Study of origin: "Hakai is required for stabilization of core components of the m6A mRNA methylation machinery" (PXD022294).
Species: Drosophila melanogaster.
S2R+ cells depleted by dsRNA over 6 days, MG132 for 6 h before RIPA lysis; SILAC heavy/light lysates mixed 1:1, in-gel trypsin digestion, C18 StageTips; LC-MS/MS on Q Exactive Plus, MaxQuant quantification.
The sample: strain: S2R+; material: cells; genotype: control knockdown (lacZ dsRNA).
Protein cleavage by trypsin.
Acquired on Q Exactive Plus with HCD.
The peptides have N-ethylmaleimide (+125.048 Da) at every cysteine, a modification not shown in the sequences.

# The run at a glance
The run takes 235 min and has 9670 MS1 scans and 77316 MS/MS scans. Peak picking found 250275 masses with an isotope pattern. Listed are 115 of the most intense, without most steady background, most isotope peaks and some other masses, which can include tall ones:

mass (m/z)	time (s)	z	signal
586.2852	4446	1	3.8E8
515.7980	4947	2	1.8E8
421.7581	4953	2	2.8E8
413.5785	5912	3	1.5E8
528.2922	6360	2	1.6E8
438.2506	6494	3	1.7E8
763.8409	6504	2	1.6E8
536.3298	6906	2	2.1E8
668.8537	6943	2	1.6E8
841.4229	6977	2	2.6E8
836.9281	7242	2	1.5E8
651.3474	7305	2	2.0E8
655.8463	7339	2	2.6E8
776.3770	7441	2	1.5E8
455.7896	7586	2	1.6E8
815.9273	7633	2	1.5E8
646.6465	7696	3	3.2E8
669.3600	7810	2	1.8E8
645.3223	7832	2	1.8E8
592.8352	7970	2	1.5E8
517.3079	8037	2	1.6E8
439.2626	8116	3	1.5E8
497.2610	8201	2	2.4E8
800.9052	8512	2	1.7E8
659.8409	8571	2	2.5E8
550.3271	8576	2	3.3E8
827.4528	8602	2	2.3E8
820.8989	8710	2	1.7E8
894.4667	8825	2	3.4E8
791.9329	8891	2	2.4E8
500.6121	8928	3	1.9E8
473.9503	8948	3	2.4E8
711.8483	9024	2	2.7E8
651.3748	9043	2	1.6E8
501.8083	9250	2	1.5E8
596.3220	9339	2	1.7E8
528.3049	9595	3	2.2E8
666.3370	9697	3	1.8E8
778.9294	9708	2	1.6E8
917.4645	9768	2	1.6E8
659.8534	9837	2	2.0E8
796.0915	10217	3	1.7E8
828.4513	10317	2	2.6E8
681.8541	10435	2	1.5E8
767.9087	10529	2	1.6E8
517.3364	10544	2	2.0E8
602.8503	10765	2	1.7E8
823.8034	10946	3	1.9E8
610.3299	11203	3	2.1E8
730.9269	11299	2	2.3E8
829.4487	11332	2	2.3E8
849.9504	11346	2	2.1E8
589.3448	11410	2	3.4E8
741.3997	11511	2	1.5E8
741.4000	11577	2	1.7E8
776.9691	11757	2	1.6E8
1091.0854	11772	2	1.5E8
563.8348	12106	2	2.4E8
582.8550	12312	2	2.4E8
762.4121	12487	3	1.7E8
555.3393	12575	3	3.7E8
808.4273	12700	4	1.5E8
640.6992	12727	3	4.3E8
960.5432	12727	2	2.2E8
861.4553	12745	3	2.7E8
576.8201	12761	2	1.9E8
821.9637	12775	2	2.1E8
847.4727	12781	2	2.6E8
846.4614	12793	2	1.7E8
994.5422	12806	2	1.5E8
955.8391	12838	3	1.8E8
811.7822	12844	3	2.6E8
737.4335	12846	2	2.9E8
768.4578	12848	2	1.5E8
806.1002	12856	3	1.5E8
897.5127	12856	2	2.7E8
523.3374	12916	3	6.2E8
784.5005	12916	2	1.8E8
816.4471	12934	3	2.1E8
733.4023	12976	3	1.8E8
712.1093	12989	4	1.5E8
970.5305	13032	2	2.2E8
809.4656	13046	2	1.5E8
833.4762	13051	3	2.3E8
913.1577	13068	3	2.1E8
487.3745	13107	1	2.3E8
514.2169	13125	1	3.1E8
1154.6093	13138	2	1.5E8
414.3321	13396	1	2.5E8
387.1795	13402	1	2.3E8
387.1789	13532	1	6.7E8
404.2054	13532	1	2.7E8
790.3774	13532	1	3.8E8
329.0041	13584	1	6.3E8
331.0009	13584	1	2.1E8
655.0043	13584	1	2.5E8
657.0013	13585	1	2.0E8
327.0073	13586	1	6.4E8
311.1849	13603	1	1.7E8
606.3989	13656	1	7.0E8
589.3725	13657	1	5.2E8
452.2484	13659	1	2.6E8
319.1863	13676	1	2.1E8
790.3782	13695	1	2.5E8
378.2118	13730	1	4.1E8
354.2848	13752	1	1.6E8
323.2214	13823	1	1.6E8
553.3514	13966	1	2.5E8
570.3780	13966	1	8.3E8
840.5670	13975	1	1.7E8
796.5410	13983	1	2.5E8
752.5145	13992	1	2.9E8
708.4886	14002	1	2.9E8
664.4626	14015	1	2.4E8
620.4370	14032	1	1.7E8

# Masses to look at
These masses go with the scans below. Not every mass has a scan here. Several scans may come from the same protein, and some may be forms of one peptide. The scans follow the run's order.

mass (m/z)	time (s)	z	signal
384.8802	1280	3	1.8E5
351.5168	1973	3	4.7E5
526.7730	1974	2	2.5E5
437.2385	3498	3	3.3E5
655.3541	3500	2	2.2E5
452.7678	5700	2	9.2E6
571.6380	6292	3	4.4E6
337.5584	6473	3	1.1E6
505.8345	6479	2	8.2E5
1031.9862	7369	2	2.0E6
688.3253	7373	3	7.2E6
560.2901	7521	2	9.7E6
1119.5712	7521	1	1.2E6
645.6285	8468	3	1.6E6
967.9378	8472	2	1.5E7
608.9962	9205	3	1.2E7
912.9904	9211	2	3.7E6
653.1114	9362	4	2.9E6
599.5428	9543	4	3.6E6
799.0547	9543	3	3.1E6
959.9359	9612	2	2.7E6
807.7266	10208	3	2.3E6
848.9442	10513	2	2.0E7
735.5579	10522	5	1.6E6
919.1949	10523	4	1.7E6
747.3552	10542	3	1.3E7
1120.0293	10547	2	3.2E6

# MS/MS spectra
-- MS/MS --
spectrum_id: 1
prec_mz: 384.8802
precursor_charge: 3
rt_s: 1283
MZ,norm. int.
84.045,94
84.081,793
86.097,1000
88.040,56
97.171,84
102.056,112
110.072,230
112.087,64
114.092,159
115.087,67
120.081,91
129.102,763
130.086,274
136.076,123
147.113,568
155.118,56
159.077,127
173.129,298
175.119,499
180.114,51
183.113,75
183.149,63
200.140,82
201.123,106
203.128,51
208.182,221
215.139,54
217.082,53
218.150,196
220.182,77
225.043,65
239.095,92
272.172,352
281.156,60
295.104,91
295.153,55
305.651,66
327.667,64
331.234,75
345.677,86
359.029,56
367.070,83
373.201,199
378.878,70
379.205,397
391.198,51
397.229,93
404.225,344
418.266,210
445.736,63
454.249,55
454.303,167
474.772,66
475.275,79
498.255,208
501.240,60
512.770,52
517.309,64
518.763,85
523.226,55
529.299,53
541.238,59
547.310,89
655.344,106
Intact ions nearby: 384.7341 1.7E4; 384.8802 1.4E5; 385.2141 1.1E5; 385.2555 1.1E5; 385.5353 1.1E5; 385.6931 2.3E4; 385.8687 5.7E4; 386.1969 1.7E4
Marked peaks: y(1) +K at 147.113; y(2) +A at 218.150; y(3) +I at 331.234; y(4) +S at 418.266; y(5) +E at 547.310; y(9)²⁺ at 512.770; b(2)²⁺ +KK at 129.102; y(1)-NH3 at 130.086; y(2)-H2O at 200.140; y(2)-NH3 at 201.123; y(5)-H2O at 529.299; b(5)-NH3²⁺ at 295.153; parent-H2O³⁺ at 378.878; parent-NH3³⁺ at 379.205; imm E-H2O at 84.045; imm K-NH3 at 84.081; imm L/I at 86.097; imm D at 88.040; imm E at 102.056; imm Y at 136.076
Best match: KKYADESIAK
Confidence in the match: almost certain, 99%

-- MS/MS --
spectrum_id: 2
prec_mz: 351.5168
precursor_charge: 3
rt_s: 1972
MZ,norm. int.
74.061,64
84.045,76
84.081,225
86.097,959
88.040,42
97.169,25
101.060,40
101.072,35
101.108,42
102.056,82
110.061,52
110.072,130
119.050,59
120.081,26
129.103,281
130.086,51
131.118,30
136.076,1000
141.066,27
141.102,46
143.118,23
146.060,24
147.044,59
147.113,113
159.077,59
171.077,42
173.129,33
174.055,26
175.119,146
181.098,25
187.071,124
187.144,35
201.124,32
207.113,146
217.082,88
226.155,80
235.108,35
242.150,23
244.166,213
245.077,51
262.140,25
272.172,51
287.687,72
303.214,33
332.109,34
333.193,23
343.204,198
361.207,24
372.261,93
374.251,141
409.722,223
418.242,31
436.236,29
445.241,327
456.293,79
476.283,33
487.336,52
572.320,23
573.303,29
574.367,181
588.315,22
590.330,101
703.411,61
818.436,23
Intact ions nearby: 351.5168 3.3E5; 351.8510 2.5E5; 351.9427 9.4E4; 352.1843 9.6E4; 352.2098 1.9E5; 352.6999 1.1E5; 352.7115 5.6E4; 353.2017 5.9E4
Marked peaks: y(1) +R at 175.119; y(2) +K at 303.214; y(3) +A at 374.251; y(4) +I at 487.336; y(5) +S at 574.367; y(5)²⁺ at 287.687; y(6) +E at 703.411; y(7) +D at 818.436; y(7)²⁺ at 409.722; y(8)²⁺ +A at 445.241; b(2) +YA at 235.108; y(6)-H2O²⁺ at 343.204; y(8)-H2O²⁺ at 436.236; a(2) at 207.113; internal AD-CO at 159.077; internal SI-CO at 173.129; internal AD at 187.071; internal SI at 201.124; internal ES at 217.082; internal DE at 245.077; internal DES at 332.109; imm E-H2O at 84.045; imm K-NH3 at 84.081; imm L/I at 86.097; imm D at 88.040; imm K at 101.108; imm E at 102.056; imm Y at 136.076
Best match: YADESIAKR
Confidence in the match: almost certain, 99%

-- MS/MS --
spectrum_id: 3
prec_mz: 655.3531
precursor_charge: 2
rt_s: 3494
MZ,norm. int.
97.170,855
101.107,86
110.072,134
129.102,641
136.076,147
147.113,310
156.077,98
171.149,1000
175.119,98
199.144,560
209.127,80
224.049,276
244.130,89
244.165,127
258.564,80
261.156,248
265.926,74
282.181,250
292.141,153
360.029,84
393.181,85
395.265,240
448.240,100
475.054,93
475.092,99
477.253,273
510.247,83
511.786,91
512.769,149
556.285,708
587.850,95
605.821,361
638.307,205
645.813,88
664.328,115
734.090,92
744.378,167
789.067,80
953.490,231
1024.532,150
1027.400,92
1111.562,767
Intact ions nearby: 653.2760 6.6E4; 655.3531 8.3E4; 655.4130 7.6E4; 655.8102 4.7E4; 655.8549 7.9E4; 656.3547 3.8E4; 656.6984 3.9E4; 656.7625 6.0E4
Marked peaks: y(1) +K at 147.113; y(4) +TAE at 448.240; y(8) at 953.490; y(8)²⁺ at 477.253; y(9) +A at 1024.532; y(9)²⁺ at 512.769; y(10) +S at 1111.562; y(10)²⁺ at 556.285; y(11)²⁺ +V at 605.821; b(2) +VV at 199.144; y(1)-H2O at 129.102; a(2) at 171.149; internal DK at 244.130; imm K at 101.107; imm Y at 136.076
Best match: VVSAYDKVTAEK
Confidence in the match: almost certain, 99%

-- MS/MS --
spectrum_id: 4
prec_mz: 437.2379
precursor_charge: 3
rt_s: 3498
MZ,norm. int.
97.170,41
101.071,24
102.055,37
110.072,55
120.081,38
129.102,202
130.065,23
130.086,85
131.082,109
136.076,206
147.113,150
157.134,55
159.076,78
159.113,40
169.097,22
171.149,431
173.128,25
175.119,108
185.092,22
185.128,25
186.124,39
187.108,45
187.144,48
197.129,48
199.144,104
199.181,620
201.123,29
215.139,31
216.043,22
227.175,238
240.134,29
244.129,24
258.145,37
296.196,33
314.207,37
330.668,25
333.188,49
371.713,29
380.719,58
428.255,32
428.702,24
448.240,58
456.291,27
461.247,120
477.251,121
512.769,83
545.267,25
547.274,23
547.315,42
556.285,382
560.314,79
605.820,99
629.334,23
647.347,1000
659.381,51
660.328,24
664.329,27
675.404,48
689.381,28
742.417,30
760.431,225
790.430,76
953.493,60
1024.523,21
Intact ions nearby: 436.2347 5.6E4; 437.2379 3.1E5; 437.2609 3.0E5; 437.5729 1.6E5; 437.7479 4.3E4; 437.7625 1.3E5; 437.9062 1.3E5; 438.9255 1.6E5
The same neutral mass as scan 3, in a different charge state and at about the same time. Shared peaks include scan 3's y(1), y(4), y(8), y(8)²⁺, y(9), y(9)²⁺, y(10)²⁺ and y(11)²⁺.
Marked peaks: y(1) +K at 147.113; y(4) +TAE at 448.240; y(5) +V at 547.315; y(6) +K at 675.404; y(7) +D at 790.430; y(8) +Y at 953.493; y(8)²⁺ at 477.251; y(9) +A at 1024.523; y(9)²⁺ at 512.769; y(10)²⁺ +S at 556.285; y(11)²⁺ +V at 605.820; b(2) +VV at 199.144; y(1)-H2O at 129.102; y(1)-NH3 at 130.086; y(2)-H2O at 258.145; a(2) at 171.149; imm E at 102.055; imm Y at 136.076
Best match: VVSAYDKVTAEK
Confidence in the match: almost certain, 99%
Probably co-isolated: ILSVQSAR (2+), giving y(1) at 175.119; b(2) at 227.175; b(3) at 314.207; y(3) at 333.188; y(4) at 461.247; y(5) at 560.314; y(6) at 647.347; y(7) at 760.431

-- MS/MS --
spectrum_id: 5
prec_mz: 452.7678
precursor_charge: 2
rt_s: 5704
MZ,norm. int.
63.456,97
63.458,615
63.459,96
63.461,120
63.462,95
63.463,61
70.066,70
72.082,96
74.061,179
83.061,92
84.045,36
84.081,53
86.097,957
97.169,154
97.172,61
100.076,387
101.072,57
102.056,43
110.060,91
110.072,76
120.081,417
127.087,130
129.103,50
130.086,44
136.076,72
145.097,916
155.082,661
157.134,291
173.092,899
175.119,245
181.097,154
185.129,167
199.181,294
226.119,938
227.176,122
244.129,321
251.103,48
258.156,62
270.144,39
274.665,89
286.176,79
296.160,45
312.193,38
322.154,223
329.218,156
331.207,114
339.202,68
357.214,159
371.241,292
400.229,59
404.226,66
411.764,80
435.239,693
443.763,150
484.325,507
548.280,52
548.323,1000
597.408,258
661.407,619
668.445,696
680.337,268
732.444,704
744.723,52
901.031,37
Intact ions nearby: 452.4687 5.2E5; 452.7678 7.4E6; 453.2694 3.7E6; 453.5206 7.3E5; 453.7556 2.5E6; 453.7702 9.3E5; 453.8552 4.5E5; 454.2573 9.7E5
Marked peaks: y(1) +R at 175.119; y(2) +M(+15.99) at 322.154; y(3) +L at 435.239; y(4) +L at 548.323; y(4)²⁺ at 274.665; y(5) +L at 661.407; y(5)²⁺ at 331.207; y(6) +A at 732.444; b(2) +AT at 173.092; b(3) +A at 244.129; b(4) +L at 357.214; y(2)-CH4SO at 258.156; y(3)-CH4SO at 371.241; y(4)-CH4SO at 484.325; y(5)-CH4SO at 597.408; y(6)-CH4SO at 668.445; b(2)-H2O at 155.082; b(3)-H2O at 226.119; b(4)-H2O at 339.202; a(2) at 145.097; a(4) at 329.218; parent-H2O²⁺ at 443.763; internal AL-CO at 157.134; internal AL at 185.129; internal LL-CO at 199.181; internal LL at 227.176; internal TAL at 286.176; imm T at 74.061; imm L/I at 86.097
Best match: ATALLLM(+15.99)R
Confidence in the match: almost certain, 99%

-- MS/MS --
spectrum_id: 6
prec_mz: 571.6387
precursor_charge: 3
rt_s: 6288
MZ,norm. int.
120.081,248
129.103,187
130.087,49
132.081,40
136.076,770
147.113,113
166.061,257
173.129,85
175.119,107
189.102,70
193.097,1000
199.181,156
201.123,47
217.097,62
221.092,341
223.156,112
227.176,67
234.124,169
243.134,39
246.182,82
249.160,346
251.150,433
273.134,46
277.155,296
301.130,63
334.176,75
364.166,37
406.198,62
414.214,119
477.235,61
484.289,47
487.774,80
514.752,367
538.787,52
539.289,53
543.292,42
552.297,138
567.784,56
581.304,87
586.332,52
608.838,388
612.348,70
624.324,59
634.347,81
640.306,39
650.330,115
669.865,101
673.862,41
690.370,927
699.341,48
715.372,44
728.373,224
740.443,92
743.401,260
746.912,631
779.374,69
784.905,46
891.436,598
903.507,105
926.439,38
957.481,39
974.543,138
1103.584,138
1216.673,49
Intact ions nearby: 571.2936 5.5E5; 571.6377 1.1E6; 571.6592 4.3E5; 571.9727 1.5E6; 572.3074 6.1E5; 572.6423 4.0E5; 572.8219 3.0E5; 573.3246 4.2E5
Marked peaks: y(1) +K at 147.113; y(2) +V at 246.182; y(4) +TH at 484.289; y(5) +Q at 612.348; y(6) +K at 740.443; y(7) +Y at 903.507; y(8) +A at 974.543; y(8)²⁺ at 487.774; y(9) +E at 1103.584; y(9)²⁺ at 552.297; y(10) +L at 1216.673; y(10)²⁺ at 608.838; y(11)²⁺ +Y at 690.370; y(12)²⁺ +I at 746.912; b(2) +GY at 221.092; b(3) +I at 334.176; y(1)-H2O at 129.103; y(1)-NH3 at 130.087; y(9)-H2O²⁺ at 543.292; a(2) at 193.097; internal LE at 243.134; internal YI-CO at 249.160; internal YI at 277.155; internal YLE at 406.198; internal YLEA at 477.235; imm Y at 136.076
Best match: GYIYLEAYKQTHVK
Confidence in the match: almost certain, 99%

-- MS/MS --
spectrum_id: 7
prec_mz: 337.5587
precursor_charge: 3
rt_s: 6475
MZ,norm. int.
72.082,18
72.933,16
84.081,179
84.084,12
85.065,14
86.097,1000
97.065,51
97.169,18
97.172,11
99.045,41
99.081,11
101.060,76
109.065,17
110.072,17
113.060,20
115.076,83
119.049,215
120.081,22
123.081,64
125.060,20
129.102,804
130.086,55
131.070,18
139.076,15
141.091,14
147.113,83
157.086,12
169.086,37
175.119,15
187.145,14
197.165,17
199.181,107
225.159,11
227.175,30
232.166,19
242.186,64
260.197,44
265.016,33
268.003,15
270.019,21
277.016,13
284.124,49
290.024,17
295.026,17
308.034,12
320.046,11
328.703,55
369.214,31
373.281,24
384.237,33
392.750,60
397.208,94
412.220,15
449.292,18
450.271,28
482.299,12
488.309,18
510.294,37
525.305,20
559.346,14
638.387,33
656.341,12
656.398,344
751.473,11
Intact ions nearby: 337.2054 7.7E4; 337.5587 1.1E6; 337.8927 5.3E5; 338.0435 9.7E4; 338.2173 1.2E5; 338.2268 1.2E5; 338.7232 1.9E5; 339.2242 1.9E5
Marked peaks: y(1) +K at 147.113; y(2) +I at 260.197; y(3) +I at 373.281; y(3)²⁺ at 187.145; y(4) +D at 488.309; y(5) +A at 559.346; y(6) +P at 656.398; y(6)²⁺ at 328.703; y(7)²⁺ +K at 392.750; y(8)²⁺ +L at 449.292; b(2) +LL at 227.175; b(6) at 638.387; b(7) +I at 751.473; y(1)-H2O at 129.102; y(1)-NH3 at 130.086; y(2)-H2O at 242.186; y(7)-NH3²⁺ at 384.237; a(2) at 199.181; internal PAD at 284.124; internal PADI at 397.208; internal KPAD at 412.220; internal PADII at 510.294; imm K-NH3 at 84.081; imm L/I at 86.097
Best match: LLKPADIIK
Confidence in the match: almost certain, 99%

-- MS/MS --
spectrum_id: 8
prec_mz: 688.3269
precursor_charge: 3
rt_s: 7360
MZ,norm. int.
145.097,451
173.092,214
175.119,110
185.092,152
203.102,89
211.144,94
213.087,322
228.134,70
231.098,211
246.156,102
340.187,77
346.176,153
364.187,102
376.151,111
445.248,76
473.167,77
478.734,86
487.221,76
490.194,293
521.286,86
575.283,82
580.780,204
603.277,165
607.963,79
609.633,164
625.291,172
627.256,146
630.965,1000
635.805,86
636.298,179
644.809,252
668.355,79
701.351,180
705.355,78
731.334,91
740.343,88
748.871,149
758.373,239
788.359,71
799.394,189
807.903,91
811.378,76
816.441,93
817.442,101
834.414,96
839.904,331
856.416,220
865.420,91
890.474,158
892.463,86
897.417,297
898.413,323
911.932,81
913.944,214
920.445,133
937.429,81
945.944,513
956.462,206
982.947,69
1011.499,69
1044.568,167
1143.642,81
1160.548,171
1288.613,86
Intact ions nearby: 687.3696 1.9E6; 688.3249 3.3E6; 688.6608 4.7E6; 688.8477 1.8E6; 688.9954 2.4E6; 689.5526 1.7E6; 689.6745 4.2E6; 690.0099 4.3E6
Marked peaks: y(4) at 521.286; y(5) +F at 668.355; y(9) at 956.462; y(9)²⁺ at 478.734; y(11) +GF at 1160.548; y(11)²⁺ at 580.780; y(12) +Q at 1288.613; y(12)²⁺ at 644.809; y(13)²⁺ +I at 701.351; y(14)²⁺ +N at 758.373; y(15)²⁺ +Y at 839.904; y(16)²⁺ +D at 897.417; y(17)²⁺ +P at 945.944; y(17)³⁺ at 630.965; b(2) +TA at 173.092; y(9)-CH4SO at 892.463; y(12)-H2O²⁺ at 635.805; y(12)-NH3²⁺ at 636.298; y(15)-CH4SO²⁺ at 807.903; y(16)-CH4SO²⁺ at 865.420; y(17)-CH4SO²⁺ at 913.944; y(17)-NH3²⁺ at 937.429; a(2) at 145.097; internal PDY at 376.151; internal PDYN at 490.194; internal PDYNI at 603.277; internal PDYNIQ at 731.334
Best match: TAPDYNIQGFGGSSFAM(+15.99)RK
Confidence in the match: almost certain, 99%

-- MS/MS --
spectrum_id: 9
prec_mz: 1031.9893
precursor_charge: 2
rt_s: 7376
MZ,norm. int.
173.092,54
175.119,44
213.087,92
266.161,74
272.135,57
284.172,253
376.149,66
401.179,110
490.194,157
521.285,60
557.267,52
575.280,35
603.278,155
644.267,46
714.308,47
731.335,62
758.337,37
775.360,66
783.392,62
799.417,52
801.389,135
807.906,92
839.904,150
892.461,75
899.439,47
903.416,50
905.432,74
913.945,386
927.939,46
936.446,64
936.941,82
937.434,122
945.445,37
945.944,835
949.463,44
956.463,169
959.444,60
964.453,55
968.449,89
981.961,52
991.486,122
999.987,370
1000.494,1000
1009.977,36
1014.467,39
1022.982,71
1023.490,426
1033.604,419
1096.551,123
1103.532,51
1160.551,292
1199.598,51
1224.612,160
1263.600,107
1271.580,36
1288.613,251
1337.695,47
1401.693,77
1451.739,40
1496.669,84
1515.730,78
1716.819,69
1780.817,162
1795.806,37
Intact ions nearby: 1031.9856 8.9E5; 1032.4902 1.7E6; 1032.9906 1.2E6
Same neutral mass as scan 8, at another charge and at about the same time. Shared peaks include scan 8's b(2), y(4), y(9), y(11), y(12), y(15)²⁺ and y(17)²⁺.
Marked peaks: y(4) at 521.285; y(8) at 899.439; y(9) +G at 956.463; y(10) +F at 1103.532; y(11) +G at 1160.551; y(12) +Q at 1288.613; y(13) +I at 1401.693; y(14) +N at 1515.730; y(15)²⁺ +Y at 839.904; y(17)²⁺ +PD at 945.944; b(2) +TA at 173.092; b(7) at 775.360; b(8) +Q at 903.416; y(9)-CH4SO at 892.461; y(11)-CH4SO at 1096.551; y(12)-CH4SO at 1224.612; y(12)-NH3 at 1271.580; y(13)-CH4SO at 1337.695; y(14)-CH4SO at 1451.739; y(15)-CH4SO²⁺ at 807.906; y(17)-CH4SO²⁺ at 913.945; y(17)-H2O²⁺ at 936.941; y(17)-NH3²⁺ at 937.434; b(6)-H2O at 644.267; b(7)-NH3 at 758.337; parent-CH4SO²⁺ at 999.987; parent-H2O²⁺ at 1022.982; internal PDY at 376.149; internal PDYN at 490.194; internal PDYNI at 603.278; internal PDYNIQ at 731.335
Best match: TAPDYNIQGFGGSSFAM(+15.99)RK
Confidence in the match: almost certain, 99%

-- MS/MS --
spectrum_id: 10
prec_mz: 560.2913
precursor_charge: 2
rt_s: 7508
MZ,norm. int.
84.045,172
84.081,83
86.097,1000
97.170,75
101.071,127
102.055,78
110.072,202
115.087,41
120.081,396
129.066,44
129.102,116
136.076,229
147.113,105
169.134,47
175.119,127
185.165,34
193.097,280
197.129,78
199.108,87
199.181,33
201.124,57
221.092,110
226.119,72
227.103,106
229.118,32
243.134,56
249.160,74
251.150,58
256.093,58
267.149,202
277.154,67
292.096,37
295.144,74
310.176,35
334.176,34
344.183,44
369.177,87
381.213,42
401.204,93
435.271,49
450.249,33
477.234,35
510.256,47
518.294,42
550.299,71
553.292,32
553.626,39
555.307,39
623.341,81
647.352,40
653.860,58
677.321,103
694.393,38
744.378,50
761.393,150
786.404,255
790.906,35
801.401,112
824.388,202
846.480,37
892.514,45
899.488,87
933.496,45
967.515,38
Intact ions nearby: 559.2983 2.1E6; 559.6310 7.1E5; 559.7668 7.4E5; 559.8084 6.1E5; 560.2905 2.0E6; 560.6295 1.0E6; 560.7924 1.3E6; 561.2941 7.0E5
Relative to scan 6, this peptide measures about 593.33 Da lighter. Shared peaks include scan 6's b(2), b(3) and y(1). Shifted by that mass, divided by the ion's charge: that scan's y(7) to 310.176 (y(2) here), y(8) to 381.213 (y(3) here), y(9) to 510.256 (y(4) here), y(10) to 623.341 (y(5) here), y(12)²⁺ to 450.249 (y(7)²⁺ here).
Marked peaks: y(1) +K at 147.113; y(2) +Y at 310.176; y(3) +A at 381.213; y(4) +E at 510.256; y(5) +L at 623.341; y(6) +Y at 786.404; y(7) +I at 899.488; y(7)²⁺ at 450.249; b(2) +GY at 221.092; b(3) +I at 334.176; y(1)-H2O at 129.102; a(2) at 193.097; internal YLEA at 477.234; imm E-H2O at 84.045; imm K-NH3 at 84.081; imm L/I at 86.097; imm E at 102.055; imm Y at 136.076
Best match: GYIYLEAYK
Confidence in the match: almost certain, 99%

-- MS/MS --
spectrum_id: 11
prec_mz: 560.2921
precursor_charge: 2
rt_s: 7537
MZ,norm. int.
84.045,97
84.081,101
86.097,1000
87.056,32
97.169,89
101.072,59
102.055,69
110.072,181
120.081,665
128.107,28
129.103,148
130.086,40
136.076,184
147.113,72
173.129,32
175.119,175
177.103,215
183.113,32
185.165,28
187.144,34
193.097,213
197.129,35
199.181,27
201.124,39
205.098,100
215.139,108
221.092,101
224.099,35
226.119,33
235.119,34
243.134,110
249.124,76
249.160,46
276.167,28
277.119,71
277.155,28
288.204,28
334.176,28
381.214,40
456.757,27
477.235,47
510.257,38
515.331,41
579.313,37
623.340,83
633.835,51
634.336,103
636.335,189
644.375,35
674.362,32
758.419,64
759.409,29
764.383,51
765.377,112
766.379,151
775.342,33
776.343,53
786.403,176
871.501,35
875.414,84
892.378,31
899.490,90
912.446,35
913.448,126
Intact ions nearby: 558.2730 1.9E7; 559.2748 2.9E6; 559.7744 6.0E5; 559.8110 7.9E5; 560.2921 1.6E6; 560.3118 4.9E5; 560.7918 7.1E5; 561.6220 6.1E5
The same precursor as scan 10 and at about the same time. The peaks in common include that scan's b(2), b(3), y(1), y(3), y(4), y(5), y(6) and y(7).
Marked peaks: y(1) +K at 147.113; y(3) +AY at 381.214; y(4) +E at 510.257; y(5) +L at 623.340; y(6) +Y at 786.403; y(7) +I at 899.490; b(2) +GY at 221.092; b(3) +I at 334.176; y(1)-H2O at 129.103; y(1)-NH3 at 130.086; a(2) at 193.097; internal YLEA at 477.235; imm E-H2O at 84.045; imm K-NH3 at 84.081; imm L/I at 86.097; imm E at 102.055; imm Y at 136.076
Best match: GYIYLEAYK
Confidence in the match: almost certain, 99%

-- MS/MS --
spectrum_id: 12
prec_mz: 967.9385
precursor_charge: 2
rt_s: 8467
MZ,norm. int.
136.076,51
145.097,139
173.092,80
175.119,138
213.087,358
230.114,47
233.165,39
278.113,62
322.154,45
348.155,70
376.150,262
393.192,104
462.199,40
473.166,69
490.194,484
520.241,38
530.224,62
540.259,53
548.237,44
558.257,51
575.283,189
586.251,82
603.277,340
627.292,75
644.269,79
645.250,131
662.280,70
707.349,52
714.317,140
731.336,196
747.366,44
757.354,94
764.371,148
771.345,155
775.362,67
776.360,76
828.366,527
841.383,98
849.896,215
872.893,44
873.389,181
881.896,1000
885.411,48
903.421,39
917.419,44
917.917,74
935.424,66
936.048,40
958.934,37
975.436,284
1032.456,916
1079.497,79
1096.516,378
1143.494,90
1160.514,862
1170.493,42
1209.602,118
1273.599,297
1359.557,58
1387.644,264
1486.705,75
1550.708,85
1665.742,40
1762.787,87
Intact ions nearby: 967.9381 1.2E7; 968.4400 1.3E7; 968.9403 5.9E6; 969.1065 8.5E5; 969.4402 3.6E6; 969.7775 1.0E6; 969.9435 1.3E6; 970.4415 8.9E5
Against scan 8, this peptide measures about 128.10 Da lighter. The peaks in common include that scan's b(2). Moved by the same mass: that scan's y(4) to 393.192 (y(3) here), y(5) to 540.259 (y(4) here), y(9) to 828.366 (y(8) here), y(11) to 1032.456 (y(10) here), y(12) to 1160.514 (y(11) here).
Marked peaks: y(1) +R at 175.119; y(2) +M(+15.99) at 322.154; y(3) +A at 393.192; y(4) +F at 540.259; y(5) +S at 627.292; y(7) +GS at 771.345; y(8) +G at 828.366; y(9) +F at 975.436; y(10) +G at 1032.456; y(11) +Q at 1160.514; y(12) +I at 1273.599; y(13) +N at 1387.644; y(14) +Y at 1550.708; y(15) +D at 1665.742; y(16) +P at 1762.787; y(16)²⁺ at 881.896; y(17)²⁺ +A at 917.419; b(2) +TA at 173.092; b(5) +PDY at 548.237; b(6) +N at 662.280; b(7) +I at 775.362; b(8) +Q at 903.421; y(7)-CH4SO at 707.349; y(8)-CH4SO at 764.371; y(11)-CH4SO at 1096.516; y(11)-NH3 at 1143.494; y(12)-CH4SO at 1209.602; y(14)-CH4SO at 1486.705; y(16)-CH4SO²⁺ at 849.896; y(16)-H2O²⁺ at 872.893; y(16)-NH3²⁺ at 873.389; b(5)-H2O at 530.224; b(6)-H2O at 644.269; b(6)-NH3 at 645.250; b(7)-H2O at 757.354; b(8)-H2O at 885.411; a(2) at 145.097; a(5) at 520.241; a(7) at 747.366; parent-H2O²⁺ at 958.934; internal PD at 213.087; internal YN at 278.113; internal PDY at 376.150; internal PDYN at 490.194; internal PDYNI at 603.277; internal PDYNIQ at 731.336; imm Y at 136.076; y(17)²⁺ M+1 at 917.917
Best match: TAPDYNIQGFGGSSFAM(+15.99)R
Confidence in the match: almost certain, 99%

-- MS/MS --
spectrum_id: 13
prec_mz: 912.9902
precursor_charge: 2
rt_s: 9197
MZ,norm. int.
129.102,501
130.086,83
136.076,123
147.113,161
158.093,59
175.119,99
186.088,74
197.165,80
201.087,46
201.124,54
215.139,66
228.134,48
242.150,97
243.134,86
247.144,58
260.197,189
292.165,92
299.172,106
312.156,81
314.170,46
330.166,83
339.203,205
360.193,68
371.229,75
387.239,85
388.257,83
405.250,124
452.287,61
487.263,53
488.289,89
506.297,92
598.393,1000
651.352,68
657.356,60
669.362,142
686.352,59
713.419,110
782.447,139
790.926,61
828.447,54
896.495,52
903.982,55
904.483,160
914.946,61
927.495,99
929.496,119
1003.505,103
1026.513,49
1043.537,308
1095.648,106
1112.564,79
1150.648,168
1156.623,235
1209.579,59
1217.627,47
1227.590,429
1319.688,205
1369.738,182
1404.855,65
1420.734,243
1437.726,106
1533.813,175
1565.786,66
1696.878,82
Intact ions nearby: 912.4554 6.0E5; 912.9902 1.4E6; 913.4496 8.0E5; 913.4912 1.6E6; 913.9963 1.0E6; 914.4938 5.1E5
Marked peaks: y(1) +K at 147.113; y(2) +I at 260.197; y(3) +Q at 388.257; y(5) +PL at 598.393; y(6) +D at 713.419; y(7) +D at 828.447; y(8) +T at 929.496; y(9) +N at 1043.537; y(10) +L at 1156.623; y(11) +Y at 1319.688; y(12) +T at 1420.734; y(13) +L at 1533.813; y(14) +Y at 1696.878; b(2) +KY at 292.165; b(3) +L at 405.250; b(4) +T at 506.297; b(5) +Y at 669.362; b(6) +L at 782.447; b(7) +N at 896.495; b(9) +TD at 1112.564; b(10) +D at 1227.590; b(12) +PL at 1437.726; b(13) +Q at 1565.786; y(1)-H2O at 129.102; y(1)-NH3 at 130.086; y(3)-NH3 at 371.229; y(9)-NH3 at 1026.513; b(3)-H2O at 387.239; b(4)-H2O at 488.289; b(5)-H2O at 651.352; b(10)-H2O at 1209.579; parent-H2O²⁺ at 903.982; parent-NH3²⁺ at 904.483; internal LT at 215.139; internal LN at 228.134; internal LQ at 242.150; internal PLQ at 339.203; internal PLQI at 452.287; imm Y at 136.076
Best match: KYLTYLNTDDPLQIK
Confidence in the match: almost certain, 99%

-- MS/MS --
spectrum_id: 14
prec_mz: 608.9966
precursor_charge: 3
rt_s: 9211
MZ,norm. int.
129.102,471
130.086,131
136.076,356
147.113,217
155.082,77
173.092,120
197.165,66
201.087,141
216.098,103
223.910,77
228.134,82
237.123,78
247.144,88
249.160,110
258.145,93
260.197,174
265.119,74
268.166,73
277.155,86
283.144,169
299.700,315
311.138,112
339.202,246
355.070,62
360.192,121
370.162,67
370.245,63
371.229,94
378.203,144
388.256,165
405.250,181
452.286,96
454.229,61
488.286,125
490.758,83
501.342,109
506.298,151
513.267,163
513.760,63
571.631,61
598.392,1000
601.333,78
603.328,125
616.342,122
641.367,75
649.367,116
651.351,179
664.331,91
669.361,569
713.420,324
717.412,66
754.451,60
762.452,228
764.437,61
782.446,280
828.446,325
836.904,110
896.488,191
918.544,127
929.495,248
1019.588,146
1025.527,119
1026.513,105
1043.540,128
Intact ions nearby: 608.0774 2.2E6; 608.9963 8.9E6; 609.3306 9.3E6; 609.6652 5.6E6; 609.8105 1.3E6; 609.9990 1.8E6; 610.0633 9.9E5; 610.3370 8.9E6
Same neutral mass as scan 13, at another charge and at about the same time. The peaks in common include that scan's y(1), y(2), y(3), y(5), y(6), y(7), y(8) and y(9).
Marked peaks: y(1) +K at 147.113; y(2) +I at 260.197; y(3) +Q at 388.256; y(4) +L at 501.342; y(5) +P at 598.392; y(5)²⁺ at 299.700; y(6) +D at 713.420; y(7) +D at 828.446; y(8) +T at 929.495; y(9) +N at 1043.540; b(3) +KYL at 405.250; b(4) +T at 506.298; b(5) +Y at 669.361; b(6) +L at 782.446; b(7) +N at 896.488; y(1)-H2O at 129.102; y(1)-NH3 at 130.086; y(3)-H2O at 370.245; y(3)-NH3 at 371.229; y(9)-H2O at 1025.527; y(9)-NH3 at 1026.513; y(9)-H2O²⁺ at 513.267; y(9)-NH3²⁺ at 513.760; b(4)-H2O at 488.286; b(5)-H2O at 651.351; b(6)-H2O at 764.437; b(8)-NH3²⁺ at 490.758; a(5) at 641.367; a(6) at 754.451; internal NT at 216.098; internal LN at 228.134; internal TY-CO at 237.123; internal YL-CO at 249.160; internal TY at 265.119; internal YL at 277.155; internal PLQ at 339.202; internal YLT-H2O at 360.192; internal YLT at 378.203; internal PLQI at 452.286; internal DPLQ at 454.229; imm Y at 136.076
Best match: KYLTYLNTDDPLQIK
Confidence in the match: almost certain, 99%

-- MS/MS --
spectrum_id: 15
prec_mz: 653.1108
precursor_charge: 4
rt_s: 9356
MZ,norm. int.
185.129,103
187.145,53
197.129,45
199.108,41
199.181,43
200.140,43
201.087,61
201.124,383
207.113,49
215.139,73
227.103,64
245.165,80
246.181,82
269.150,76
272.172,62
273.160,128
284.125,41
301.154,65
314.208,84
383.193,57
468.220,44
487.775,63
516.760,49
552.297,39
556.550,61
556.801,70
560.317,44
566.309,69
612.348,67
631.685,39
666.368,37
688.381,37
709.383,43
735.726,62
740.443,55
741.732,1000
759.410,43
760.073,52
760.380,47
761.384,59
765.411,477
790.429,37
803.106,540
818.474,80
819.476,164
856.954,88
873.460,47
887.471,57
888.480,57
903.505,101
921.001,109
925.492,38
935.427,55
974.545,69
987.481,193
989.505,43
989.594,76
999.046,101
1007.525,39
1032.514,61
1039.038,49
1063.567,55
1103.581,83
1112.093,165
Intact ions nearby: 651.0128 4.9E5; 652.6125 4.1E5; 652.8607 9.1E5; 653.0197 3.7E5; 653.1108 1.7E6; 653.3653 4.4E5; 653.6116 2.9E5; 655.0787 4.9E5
Marked peaks: y(2) +VK at 246.181; y(5) +QTH at 612.348; y(6) +K at 740.443; y(7) +Y at 903.505; y(8) +A at 974.545; y(8)²⁺ at 487.775; y(9) +E at 1103.581; y(9)²⁺ at 552.297; y(14)²⁺ at 856.954; y(15)²⁺ +K at 921.001; y(17)²⁺ +GV at 999.046; y(17)³⁺ at 666.368; y(18)²⁺ +E at 1063.567; y(18)³⁺ at 709.383; y(19)²⁺ +P at 1112.093; y(19)³⁺ at 741.732; y(20)³⁺ +A at 765.411; y(21)³⁺ +I at 803.106; b(2) +SI at 201.124; b(3) +I at 314.208; b(17)-H2O²⁺ at 925.492; internal IA at 185.129; internal PE-CO at 199.108; internal EA at 201.087; internal PE at 227.103; internal PEG at 284.125; internal PEGV at 383.193
Best match: SIIAPEGVKGYIYLEAYKQTHVK picked at isotope +2
Confidence in the match: almost certain, 99%

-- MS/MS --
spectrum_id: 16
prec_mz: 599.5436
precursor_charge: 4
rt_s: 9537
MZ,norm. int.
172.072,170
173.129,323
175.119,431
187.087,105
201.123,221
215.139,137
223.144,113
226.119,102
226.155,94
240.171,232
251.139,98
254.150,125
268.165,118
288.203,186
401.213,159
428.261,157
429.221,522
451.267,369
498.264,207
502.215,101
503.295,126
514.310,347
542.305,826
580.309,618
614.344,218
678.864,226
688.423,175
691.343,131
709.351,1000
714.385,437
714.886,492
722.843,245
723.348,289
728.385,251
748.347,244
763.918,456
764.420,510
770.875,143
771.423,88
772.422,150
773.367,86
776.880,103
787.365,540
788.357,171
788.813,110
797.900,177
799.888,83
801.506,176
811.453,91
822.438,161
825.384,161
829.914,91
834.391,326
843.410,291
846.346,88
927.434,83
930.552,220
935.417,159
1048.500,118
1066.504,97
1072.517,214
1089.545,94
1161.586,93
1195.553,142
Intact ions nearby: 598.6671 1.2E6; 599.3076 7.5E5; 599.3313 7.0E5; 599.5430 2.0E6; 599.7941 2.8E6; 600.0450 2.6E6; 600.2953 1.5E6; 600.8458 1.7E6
Marked peaks: y(1) +R at 175.119; y(2) +L at 288.203; y(3) +Y at 451.267; y(4) +E at 580.309; y(5) +E at 709.351; y(6) +I at 822.438; y(8) +DE at 1066.504; y(9) +E at 1195.553; y(12)²⁺ +TQK at 776.880; y(13)²⁺ +D at 834.391; y(14)²⁺ +W at 927.434; b(4) at 429.221; b(5) +L at 542.305; b(6) +W at 728.385; b(7) +D at 843.410; b(9) +TQ at 1072.517; b(12)²⁺ +KED at 722.843; b(13)²⁺ +E at 787.365; y(5)-H2O at 691.343; y(8)-H2O at 1048.500; a(5) at 514.310; internal KEDE at 502.215; b(12)²⁺ M+1 at 723.348
Best match: RGTNLWDTQKEDEIEEYLR
Confidence in the match: almost certain, 99%

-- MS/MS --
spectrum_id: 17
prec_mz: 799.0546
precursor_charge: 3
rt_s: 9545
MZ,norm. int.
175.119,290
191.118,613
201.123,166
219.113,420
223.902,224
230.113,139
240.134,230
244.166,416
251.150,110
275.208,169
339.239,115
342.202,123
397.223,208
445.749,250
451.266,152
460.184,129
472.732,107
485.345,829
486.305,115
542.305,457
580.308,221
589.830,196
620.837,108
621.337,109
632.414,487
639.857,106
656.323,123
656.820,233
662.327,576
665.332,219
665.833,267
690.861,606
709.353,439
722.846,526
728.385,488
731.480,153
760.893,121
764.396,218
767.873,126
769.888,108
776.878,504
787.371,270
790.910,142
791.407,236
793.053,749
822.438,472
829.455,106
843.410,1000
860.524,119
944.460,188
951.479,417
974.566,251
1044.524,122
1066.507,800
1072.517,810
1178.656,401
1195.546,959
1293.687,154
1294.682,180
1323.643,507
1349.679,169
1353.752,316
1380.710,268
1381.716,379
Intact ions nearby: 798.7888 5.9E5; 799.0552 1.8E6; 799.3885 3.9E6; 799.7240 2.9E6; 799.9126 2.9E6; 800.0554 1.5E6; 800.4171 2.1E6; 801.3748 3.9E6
Same neutral mass as scan 16, at another charge and at about the same time. The peaks in common include scan 16's y(1), y(3), y(4), y(5), y(6), y(8), y(9) and y(12)²⁺.
Marked peaks: y(1) +R at 175.119; y(3) +YL at 451.266; y(4) +E at 580.308; y(5) +E at 709.353; y(6) +I at 822.438; y(7) +E at 951.479; y(8) +D at 1066.507; y(9) +E at 1195.546; y(10) +K at 1323.643; y(10)²⁺ at 662.327; y(12)²⁺ +TQ at 776.878; b(5) at 542.305; b(6) +W at 728.385; b(7) +D at 843.410; b(8) +T at 944.460; b(8)²⁺ at 472.732; b(9) +Q at 1072.517; b(11)²⁺ +KE at 665.332; b(12)²⁺ +D at 722.846; b(13)²⁺ +E at 787.371; y(12)-H2O²⁺ at 767.873; b(11)-H2O²⁺ at 656.323; b(11)-NH3²⁺ at 656.820; a(9) at 1044.524; parent-H2O³⁺ at 793.053; internal TQ at 230.113; b(11)²⁺ M+1 at 665.833
Best match: RGTNLWDTQKEDEIEEYLR
Confidence in the match: almost certain, 99%

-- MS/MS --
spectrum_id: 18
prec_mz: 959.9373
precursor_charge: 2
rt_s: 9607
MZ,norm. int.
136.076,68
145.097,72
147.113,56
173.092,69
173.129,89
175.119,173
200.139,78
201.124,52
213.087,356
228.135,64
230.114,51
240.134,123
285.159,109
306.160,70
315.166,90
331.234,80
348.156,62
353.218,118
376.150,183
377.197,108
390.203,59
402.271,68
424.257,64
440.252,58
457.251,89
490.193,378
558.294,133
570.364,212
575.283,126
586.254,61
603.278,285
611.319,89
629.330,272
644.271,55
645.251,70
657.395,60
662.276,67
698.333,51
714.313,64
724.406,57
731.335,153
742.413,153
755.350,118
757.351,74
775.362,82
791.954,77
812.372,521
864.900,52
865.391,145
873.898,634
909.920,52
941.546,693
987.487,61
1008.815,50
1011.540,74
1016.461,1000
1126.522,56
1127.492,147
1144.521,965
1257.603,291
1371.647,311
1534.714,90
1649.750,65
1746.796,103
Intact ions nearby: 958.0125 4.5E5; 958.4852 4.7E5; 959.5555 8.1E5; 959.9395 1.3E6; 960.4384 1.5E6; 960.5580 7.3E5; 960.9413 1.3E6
Compared with scan 12, the neutral mass is about 16.00 Da lighter. Shared peaks include that scan's b(2), b(6), b(7) and y(1). Shifted by that mass: that scan's y(2) to 306.160, y(3) to 377.197, y(7) to 755.350, y(8) to 812.372, y(10) to 1016.461.
Marked peaks: y(1) +R at 175.119; y(2) +M at 306.160; y(3) +A at 377.197; y(6) +SSF at 698.333; y(7) +G at 755.350; y(8) +G at 812.372; y(10) +GF at 1016.461; y(11) +Q at 1144.521; y(12) +I at 1257.603; y(13) +N at 1371.647; y(14) +Y at 1534.714; y(15) +D at 1649.750; y(16) +P at 1746.796; y(16)²⁺ at 873.898; b(2) +TA at 173.092; b(6) at 662.276; b(7) +I at 775.362; y(11)-NH3 at 1127.492; y(16)-H2O²⁺ at 864.900; y(16)-NH3²⁺ at 865.391; b(6)-H2O at 644.271; b(6)-NH3 at 645.251; b(7)-H2O at 757.351; a(2) at 145.097; internal NI-CO at 200.139; internal PD at 213.087; internal NI at 228.135; internal PDY at 376.150; internal PDYN at 490.193; internal PDYNI at 603.278; internal PDYNIQ at 731.335; imm Y at 136.076
Best match: TAPDYNIQGFGGSSFAMR
Confidence in the match: almost certain, 99%

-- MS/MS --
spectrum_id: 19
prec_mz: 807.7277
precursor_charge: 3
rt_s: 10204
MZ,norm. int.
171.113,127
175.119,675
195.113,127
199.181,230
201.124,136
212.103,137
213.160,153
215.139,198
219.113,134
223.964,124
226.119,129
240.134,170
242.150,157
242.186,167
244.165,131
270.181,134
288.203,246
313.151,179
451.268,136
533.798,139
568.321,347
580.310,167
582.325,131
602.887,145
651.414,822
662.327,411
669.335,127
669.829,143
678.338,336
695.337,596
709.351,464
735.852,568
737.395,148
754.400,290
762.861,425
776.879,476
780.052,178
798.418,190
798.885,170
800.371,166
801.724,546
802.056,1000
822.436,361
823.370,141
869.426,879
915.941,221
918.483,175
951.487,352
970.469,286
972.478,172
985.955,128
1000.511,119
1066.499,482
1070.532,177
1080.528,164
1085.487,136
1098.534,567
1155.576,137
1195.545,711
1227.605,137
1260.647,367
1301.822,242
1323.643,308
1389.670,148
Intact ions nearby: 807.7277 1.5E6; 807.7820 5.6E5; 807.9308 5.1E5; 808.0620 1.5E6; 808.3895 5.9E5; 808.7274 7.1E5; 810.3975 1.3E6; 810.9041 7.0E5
Marked peaks: y(1) +R at 175.119; y(2) +L at 288.203; y(3) +Y at 451.268; y(4) +E at 580.310; y(5) +E at 709.351; y(6) +I at 822.436; y(7) +E at 951.487; y(8) +D at 1066.499; y(9) +E at 1195.545; y(10) +K at 1323.643; y(10)²⁺ at 662.327; y(12)²⁺ +TQ at 776.879; b(5) at 568.321; b(6) +W at 754.400; b(7) +D at 869.426; b(8) +T at 970.469; b(9) +Q at 1098.534; b(11)²⁺ +KE at 678.338; b(12)²⁺ +D at 735.852; b(13)²⁺ +E at 800.371; b(16)²⁺ +IEE at 985.955; b(9)-H2O at 1080.528; b(11)-H2O²⁺ at 669.335; b(11)-NH3²⁺ at 669.829; a(9) at 1070.532; parent-H2O³⁺ at 801.724; parent-NH3³⁺ at 802.056
Best match: (+26.02)-RGTNLWDTQKEDEIEEYLR
Confidence in the match: about even, 45%

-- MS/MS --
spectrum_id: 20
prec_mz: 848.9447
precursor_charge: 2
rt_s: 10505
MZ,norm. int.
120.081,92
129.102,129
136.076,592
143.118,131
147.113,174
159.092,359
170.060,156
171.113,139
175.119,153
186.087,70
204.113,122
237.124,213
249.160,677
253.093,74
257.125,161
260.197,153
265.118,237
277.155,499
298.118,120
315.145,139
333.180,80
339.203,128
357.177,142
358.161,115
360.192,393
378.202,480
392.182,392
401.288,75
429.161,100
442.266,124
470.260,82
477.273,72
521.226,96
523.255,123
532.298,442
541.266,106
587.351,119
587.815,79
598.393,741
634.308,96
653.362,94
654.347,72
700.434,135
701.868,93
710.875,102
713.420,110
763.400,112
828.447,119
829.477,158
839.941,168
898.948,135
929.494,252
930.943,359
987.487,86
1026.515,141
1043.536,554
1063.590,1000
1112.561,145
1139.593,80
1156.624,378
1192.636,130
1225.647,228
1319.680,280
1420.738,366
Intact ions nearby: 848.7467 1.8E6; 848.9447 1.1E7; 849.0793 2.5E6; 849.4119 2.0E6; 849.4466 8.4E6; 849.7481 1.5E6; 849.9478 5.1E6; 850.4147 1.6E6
Compared with scan 13, the neutral mass is about 128.09 Da lighter. Recurring here: that scan's y(5), y(6), y(7), y(8), y(9), y(10), y(11) and y(12). Moved by the same mass: scan 13's b(3) to 277.155 (b(2) here), b(4) to 378.202 (b(3) here), b(5) to 541.266 (b(4) here), b(6) to 654.347 (b(5) here).
Marked peaks: y(1) +K at 147.113; y(2) +I at 260.197; y(5) +PLQ at 598.393; y(6) +D at 713.420; y(7) +D at 828.447; y(8) +T at 929.494; y(9) +N at 1043.536; y(10) +L at 1156.624; y(11) +Y at 1319.680; y(12) +T at 1420.738; y(12)²⁺ at 710.875; b(2) +YL at 277.155; b(3) +T at 378.202; b(4) +Y at 541.266; b(5) +L at 654.347; y(1)-H2O at 129.102; y(9)-NH3 at 1026.515; y(10)-NH3 at 1139.593; y(12)-H2O²⁺ at 701.868; b(3)-H2O at 360.192; b(4)-H2O at 523.255; a(2) at 249.160; parent-H2O²⁺ at 839.941; internal TY-CO at 237.124; internal TY at 265.118; internal PLQ at 339.203; internal TDDP at 429.161; imm Y at 136.076
Best match: YLTYLNTDDPLQIK
Confidence in the match: almost certain, 99%

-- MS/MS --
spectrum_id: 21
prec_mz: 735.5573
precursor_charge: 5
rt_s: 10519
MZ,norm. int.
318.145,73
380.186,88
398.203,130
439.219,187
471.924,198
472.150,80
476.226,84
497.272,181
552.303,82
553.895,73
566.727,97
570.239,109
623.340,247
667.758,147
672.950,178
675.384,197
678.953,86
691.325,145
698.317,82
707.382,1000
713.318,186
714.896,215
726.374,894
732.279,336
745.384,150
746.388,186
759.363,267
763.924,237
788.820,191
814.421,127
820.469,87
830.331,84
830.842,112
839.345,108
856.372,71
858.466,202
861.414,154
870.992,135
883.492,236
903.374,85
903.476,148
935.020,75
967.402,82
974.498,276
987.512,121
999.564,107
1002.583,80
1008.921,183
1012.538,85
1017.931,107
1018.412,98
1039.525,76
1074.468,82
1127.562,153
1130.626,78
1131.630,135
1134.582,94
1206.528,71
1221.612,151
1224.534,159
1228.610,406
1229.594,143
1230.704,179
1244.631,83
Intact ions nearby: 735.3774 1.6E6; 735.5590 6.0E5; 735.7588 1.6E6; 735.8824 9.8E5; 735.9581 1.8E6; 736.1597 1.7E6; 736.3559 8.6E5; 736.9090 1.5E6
Marked peaks: y(7) at 903.476; y(12)²⁺ at 707.382; y(12)³⁺ at 471.924; y(13)²⁺ +L at 763.924; y(14)²⁺ +L at 820.469; y(15)²⁺ +T at 870.992; y(16)²⁺ +Q at 935.020; b(8) at 856.372; b(10)²⁺ +EM(+15.99) at 566.727; b(12)²⁺ +SD at 667.758; b(13)²⁺ +E at 732.279; b(14)²⁺ +I at 788.820; b(15)²⁺ +T at 839.345; b(16)²⁺ +Q at 903.374; b(17)²⁺ +Q at 967.402; b(18)²⁺ +T at 1017.931; b(18)³⁺ at 678.953; b(19)²⁺ +L at 1074.468; y(12)-CH4SO²⁺ at 675.384; b(18)-H2O²⁺ at 1008.921
Best match: RHFGDGGEEM(+15.99)SDEITQQTLLPGIKDPNLWM(+15.99)VK
Confidence in the match: highly likely, 90%

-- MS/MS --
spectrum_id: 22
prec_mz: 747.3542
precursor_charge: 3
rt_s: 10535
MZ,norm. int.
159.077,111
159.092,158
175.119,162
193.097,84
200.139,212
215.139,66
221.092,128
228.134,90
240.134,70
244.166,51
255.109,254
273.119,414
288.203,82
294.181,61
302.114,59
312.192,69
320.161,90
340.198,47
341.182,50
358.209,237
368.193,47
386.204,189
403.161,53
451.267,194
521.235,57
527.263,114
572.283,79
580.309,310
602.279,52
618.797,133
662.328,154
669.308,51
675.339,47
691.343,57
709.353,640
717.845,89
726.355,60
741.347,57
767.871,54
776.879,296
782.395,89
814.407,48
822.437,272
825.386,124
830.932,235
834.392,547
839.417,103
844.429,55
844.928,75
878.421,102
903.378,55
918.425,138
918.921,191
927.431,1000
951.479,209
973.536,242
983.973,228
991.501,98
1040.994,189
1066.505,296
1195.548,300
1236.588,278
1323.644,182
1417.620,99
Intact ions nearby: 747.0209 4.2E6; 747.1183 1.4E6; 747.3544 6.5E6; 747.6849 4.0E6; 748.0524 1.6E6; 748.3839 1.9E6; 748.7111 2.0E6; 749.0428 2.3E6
Marked peaks: y(1) +R at 175.119; y(2) +L at 288.203; y(3) +Y at 451.267; y(4) +E at 580.309; y(5) +E at 709.353; y(6) +I at 822.437; y(7) +E at 951.479; y(8) +D at 1066.505; y(9) +E at 1195.548; y(10) +K at 1323.644; y(10)²⁺ at 662.328; y(11)²⁺ +Q at 726.355; y(12)²⁺ +T at 776.879; y(13)²⁺ +D at 834.392; y(14)²⁺ +W at 927.431; y(15)²⁺ +L at 983.973; y(16)²⁺ +N at 1040.994; b(2) +GT at 159.077; b(3) +N at 273.119; b(4) +L at 386.204; b(5) +W at 572.283; b(12) at 1417.620; y(5)-H2O at 691.343; y(11)-NH3²⁺ at 717.845; y(12)-H2O²⁺ at 767.871; y(13)-H2O²⁺ at 825.386; y(14)-H2O²⁺ at 918.425; y(14)-NH3²⁺ at 918.921; b(3)-H2O at 255.109; b(4)-H2O at 368.193; a(4) at 358.209; parent-NH3³⁺ at 741.347; internal NL-CO at 200.139; internal NL at 228.134; internal WD at 302.114; internal WDT at 403.161; imm W at 159.092
Best match: GTNLWDTQKEDEIEEYLR picked at isotope +1
Confidence in the match: almost certain, 99%

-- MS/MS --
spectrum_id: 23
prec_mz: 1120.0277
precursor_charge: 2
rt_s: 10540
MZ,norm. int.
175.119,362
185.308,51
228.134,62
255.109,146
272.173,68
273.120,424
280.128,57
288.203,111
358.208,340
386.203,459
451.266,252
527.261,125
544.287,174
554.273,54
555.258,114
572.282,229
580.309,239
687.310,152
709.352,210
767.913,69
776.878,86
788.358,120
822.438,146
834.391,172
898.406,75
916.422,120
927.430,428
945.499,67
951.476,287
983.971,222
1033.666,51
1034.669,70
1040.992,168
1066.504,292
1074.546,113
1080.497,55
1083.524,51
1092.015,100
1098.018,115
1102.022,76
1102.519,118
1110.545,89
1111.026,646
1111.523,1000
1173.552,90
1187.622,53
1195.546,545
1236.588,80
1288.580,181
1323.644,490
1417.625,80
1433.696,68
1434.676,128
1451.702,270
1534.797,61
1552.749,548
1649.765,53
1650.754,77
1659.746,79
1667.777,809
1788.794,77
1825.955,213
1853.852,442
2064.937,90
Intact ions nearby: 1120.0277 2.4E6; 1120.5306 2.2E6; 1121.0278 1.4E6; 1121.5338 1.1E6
Relative to scan 17, this peptide measures about 156.10 Da lighter. Shared peaks include scan 17's y(4), y(5), y(6), y(7), y(8), y(9), y(10) and y(12)²⁺. Moved by the same mass: scan 17's b(5) to 386.203 (b(4) here), b(6) to 572.282 (b(5) here), b(7) to 687.310 (b(6) here), b(8) to 788.358 (b(7) here), b(9) to 916.422 (b(8) here).
Marked peaks: y(1) +R at 175.119; y(2) +L at 288.203; y(3) +Y at 451.266; y(4) +E at 580.309; y(5) +E at 709.352; y(6) +I at 822.438; y(7) +E at 951.476; y(8) +D at 1066.504; y(9) +E at 1195.546; y(10) +K at 1323.644; y(11) +Q at 1451.702; y(12) +T at 1552.749; y(12)²⁺ at 776.878; y(13) +D at 1667.777; y(13)²⁺ at 834.391; y(14) +W at 1853.852; y(14)²⁺ at 927.430; y(15)²⁺ +L at 983.971; y(16)²⁺ +N at 1040.992; b(3) +GTN at 273.120; b(4) +L at 386.203; b(5) +W at 572.282; b(6) +D at 687.310; b(7) +T at 788.358; b(8) +Q at 916.422; b(10) +KE at 1173.552; b(11) +D at 1288.580; b(12) +E at 1417.625; b(14) +IE at 1659.746; b(15) +E at 1788.794; b(17) +YL at 2064.937; y(11)-H2O at 1433.696; y(11)-NH3 at 1434.676; y(13)-H2O at 1649.765; y(13)-NH3 at 1650.754; b(3)-H2O at 255.109; b(5)-H2O at 554.273; b(5)-NH3 at 555.258; b(8)-H2O at 898.406; a(4) at 358.208; a(5) at 544.287; parent-H2O²⁺ at 1111.026; parent-NH3²⁺ at 1111.523; internal NL at 228.134
Best match: GTNLWDTQKEDEIEEYLR
Confidence in the match: almost certain, 99%

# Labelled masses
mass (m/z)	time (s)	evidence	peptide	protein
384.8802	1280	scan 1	KKYADESIAK	Spt5
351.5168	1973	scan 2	YADESIAKR	Spt5
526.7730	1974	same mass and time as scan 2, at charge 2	YADESIAKR	Spt5
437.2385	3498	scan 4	VVSAYDKVTAEK	Acyl carrier protein (A0A1B2AKC6)
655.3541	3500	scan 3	VVSAYDKVTAEK	Acyl carrier protein (A0A1B2AKC6)
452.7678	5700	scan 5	ATALLLM(+15.99)R	Spt5
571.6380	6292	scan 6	GYIYLEAYKQTHVK	Spt5
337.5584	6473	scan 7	LLKPADIIK	Acyl carrier protein (A0A1B2AKC6)
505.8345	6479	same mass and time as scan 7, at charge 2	LLKPADIIK	Acyl carrier protein (A0A1B2AKC6)
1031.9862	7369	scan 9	TAPDYNIQGFGGSSFAM(+15.99)RK	Tep4
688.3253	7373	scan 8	TAPDYNIQGFGGSSFAM(+15.99)RK	Tep4
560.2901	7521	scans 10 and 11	GYIYLEAYK	Spt5
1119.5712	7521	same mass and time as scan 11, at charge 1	GYIYLEAYK	Spt5
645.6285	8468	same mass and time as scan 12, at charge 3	TAPDYNIQGFGGSSFAM(+15.99)R	Tep4
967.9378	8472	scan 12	TAPDYNIQGFGGSSFAM(+15.99)R	Tep4
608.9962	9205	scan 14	KYLTYLNTDDPLQIK	Spt5
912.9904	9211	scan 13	KYLTYLNTDDPLQIK	Spt5
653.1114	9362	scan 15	SIIAPEGVKGYIYLEAYKQTHVK picked at isotope +2	Spt5
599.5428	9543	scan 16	RGTNLWDTQKEDEIEEYLR	Spt5
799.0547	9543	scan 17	RGTNLWDTQKEDEIEEYLR	Spt5
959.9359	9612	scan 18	TAPDYNIQGFGGSSFAMR	Tep4
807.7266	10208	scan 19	(+26.02)-RGTNLWDTQKEDEIEEYLR (only a guess)	Spt5, if the peptide is right
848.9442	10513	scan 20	YLTYLNTDDPLQIK	Spt5
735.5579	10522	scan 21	RHFGDGGEEM(+15.99)SDEITQQTLLPGIKDPNLWM(+15.99)VK	Spt5
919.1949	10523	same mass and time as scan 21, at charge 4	RHFGDGGEEM(+15.99)SDEITQQTLLPGIKDPNLWM(+15.99)VK	Spt5
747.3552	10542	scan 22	GTNLWDTQKEDEIEEYLR picked at isotope +1	Spt5
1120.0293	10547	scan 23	GTNLWDTQKEDEIEEYLR	Spt5

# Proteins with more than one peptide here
- Scans 1, 2, 5, 6, 10, 11, 13, 14, 15, 16, 17, 20, 21, 22 and 23: 11 peptides of Transcription elongation factor SPT5 (Spt5, Q9V460). These scans cover residues 160-220 and 228-273 of its 1078 residues. Scan 19 may belong here too.
- Scans 3, 4 and 7: 2 peptides of Acyl carrier protein (A0A1B2AKC6). These scans cover residues 73-84 and 125-133 of its 143 residues.
- Scans 8, 9, 12 and 18: 2 peptides of TEP1-F (Tep4, Q9NFV5). These scans cover residues 705-723 of its 1496 residues.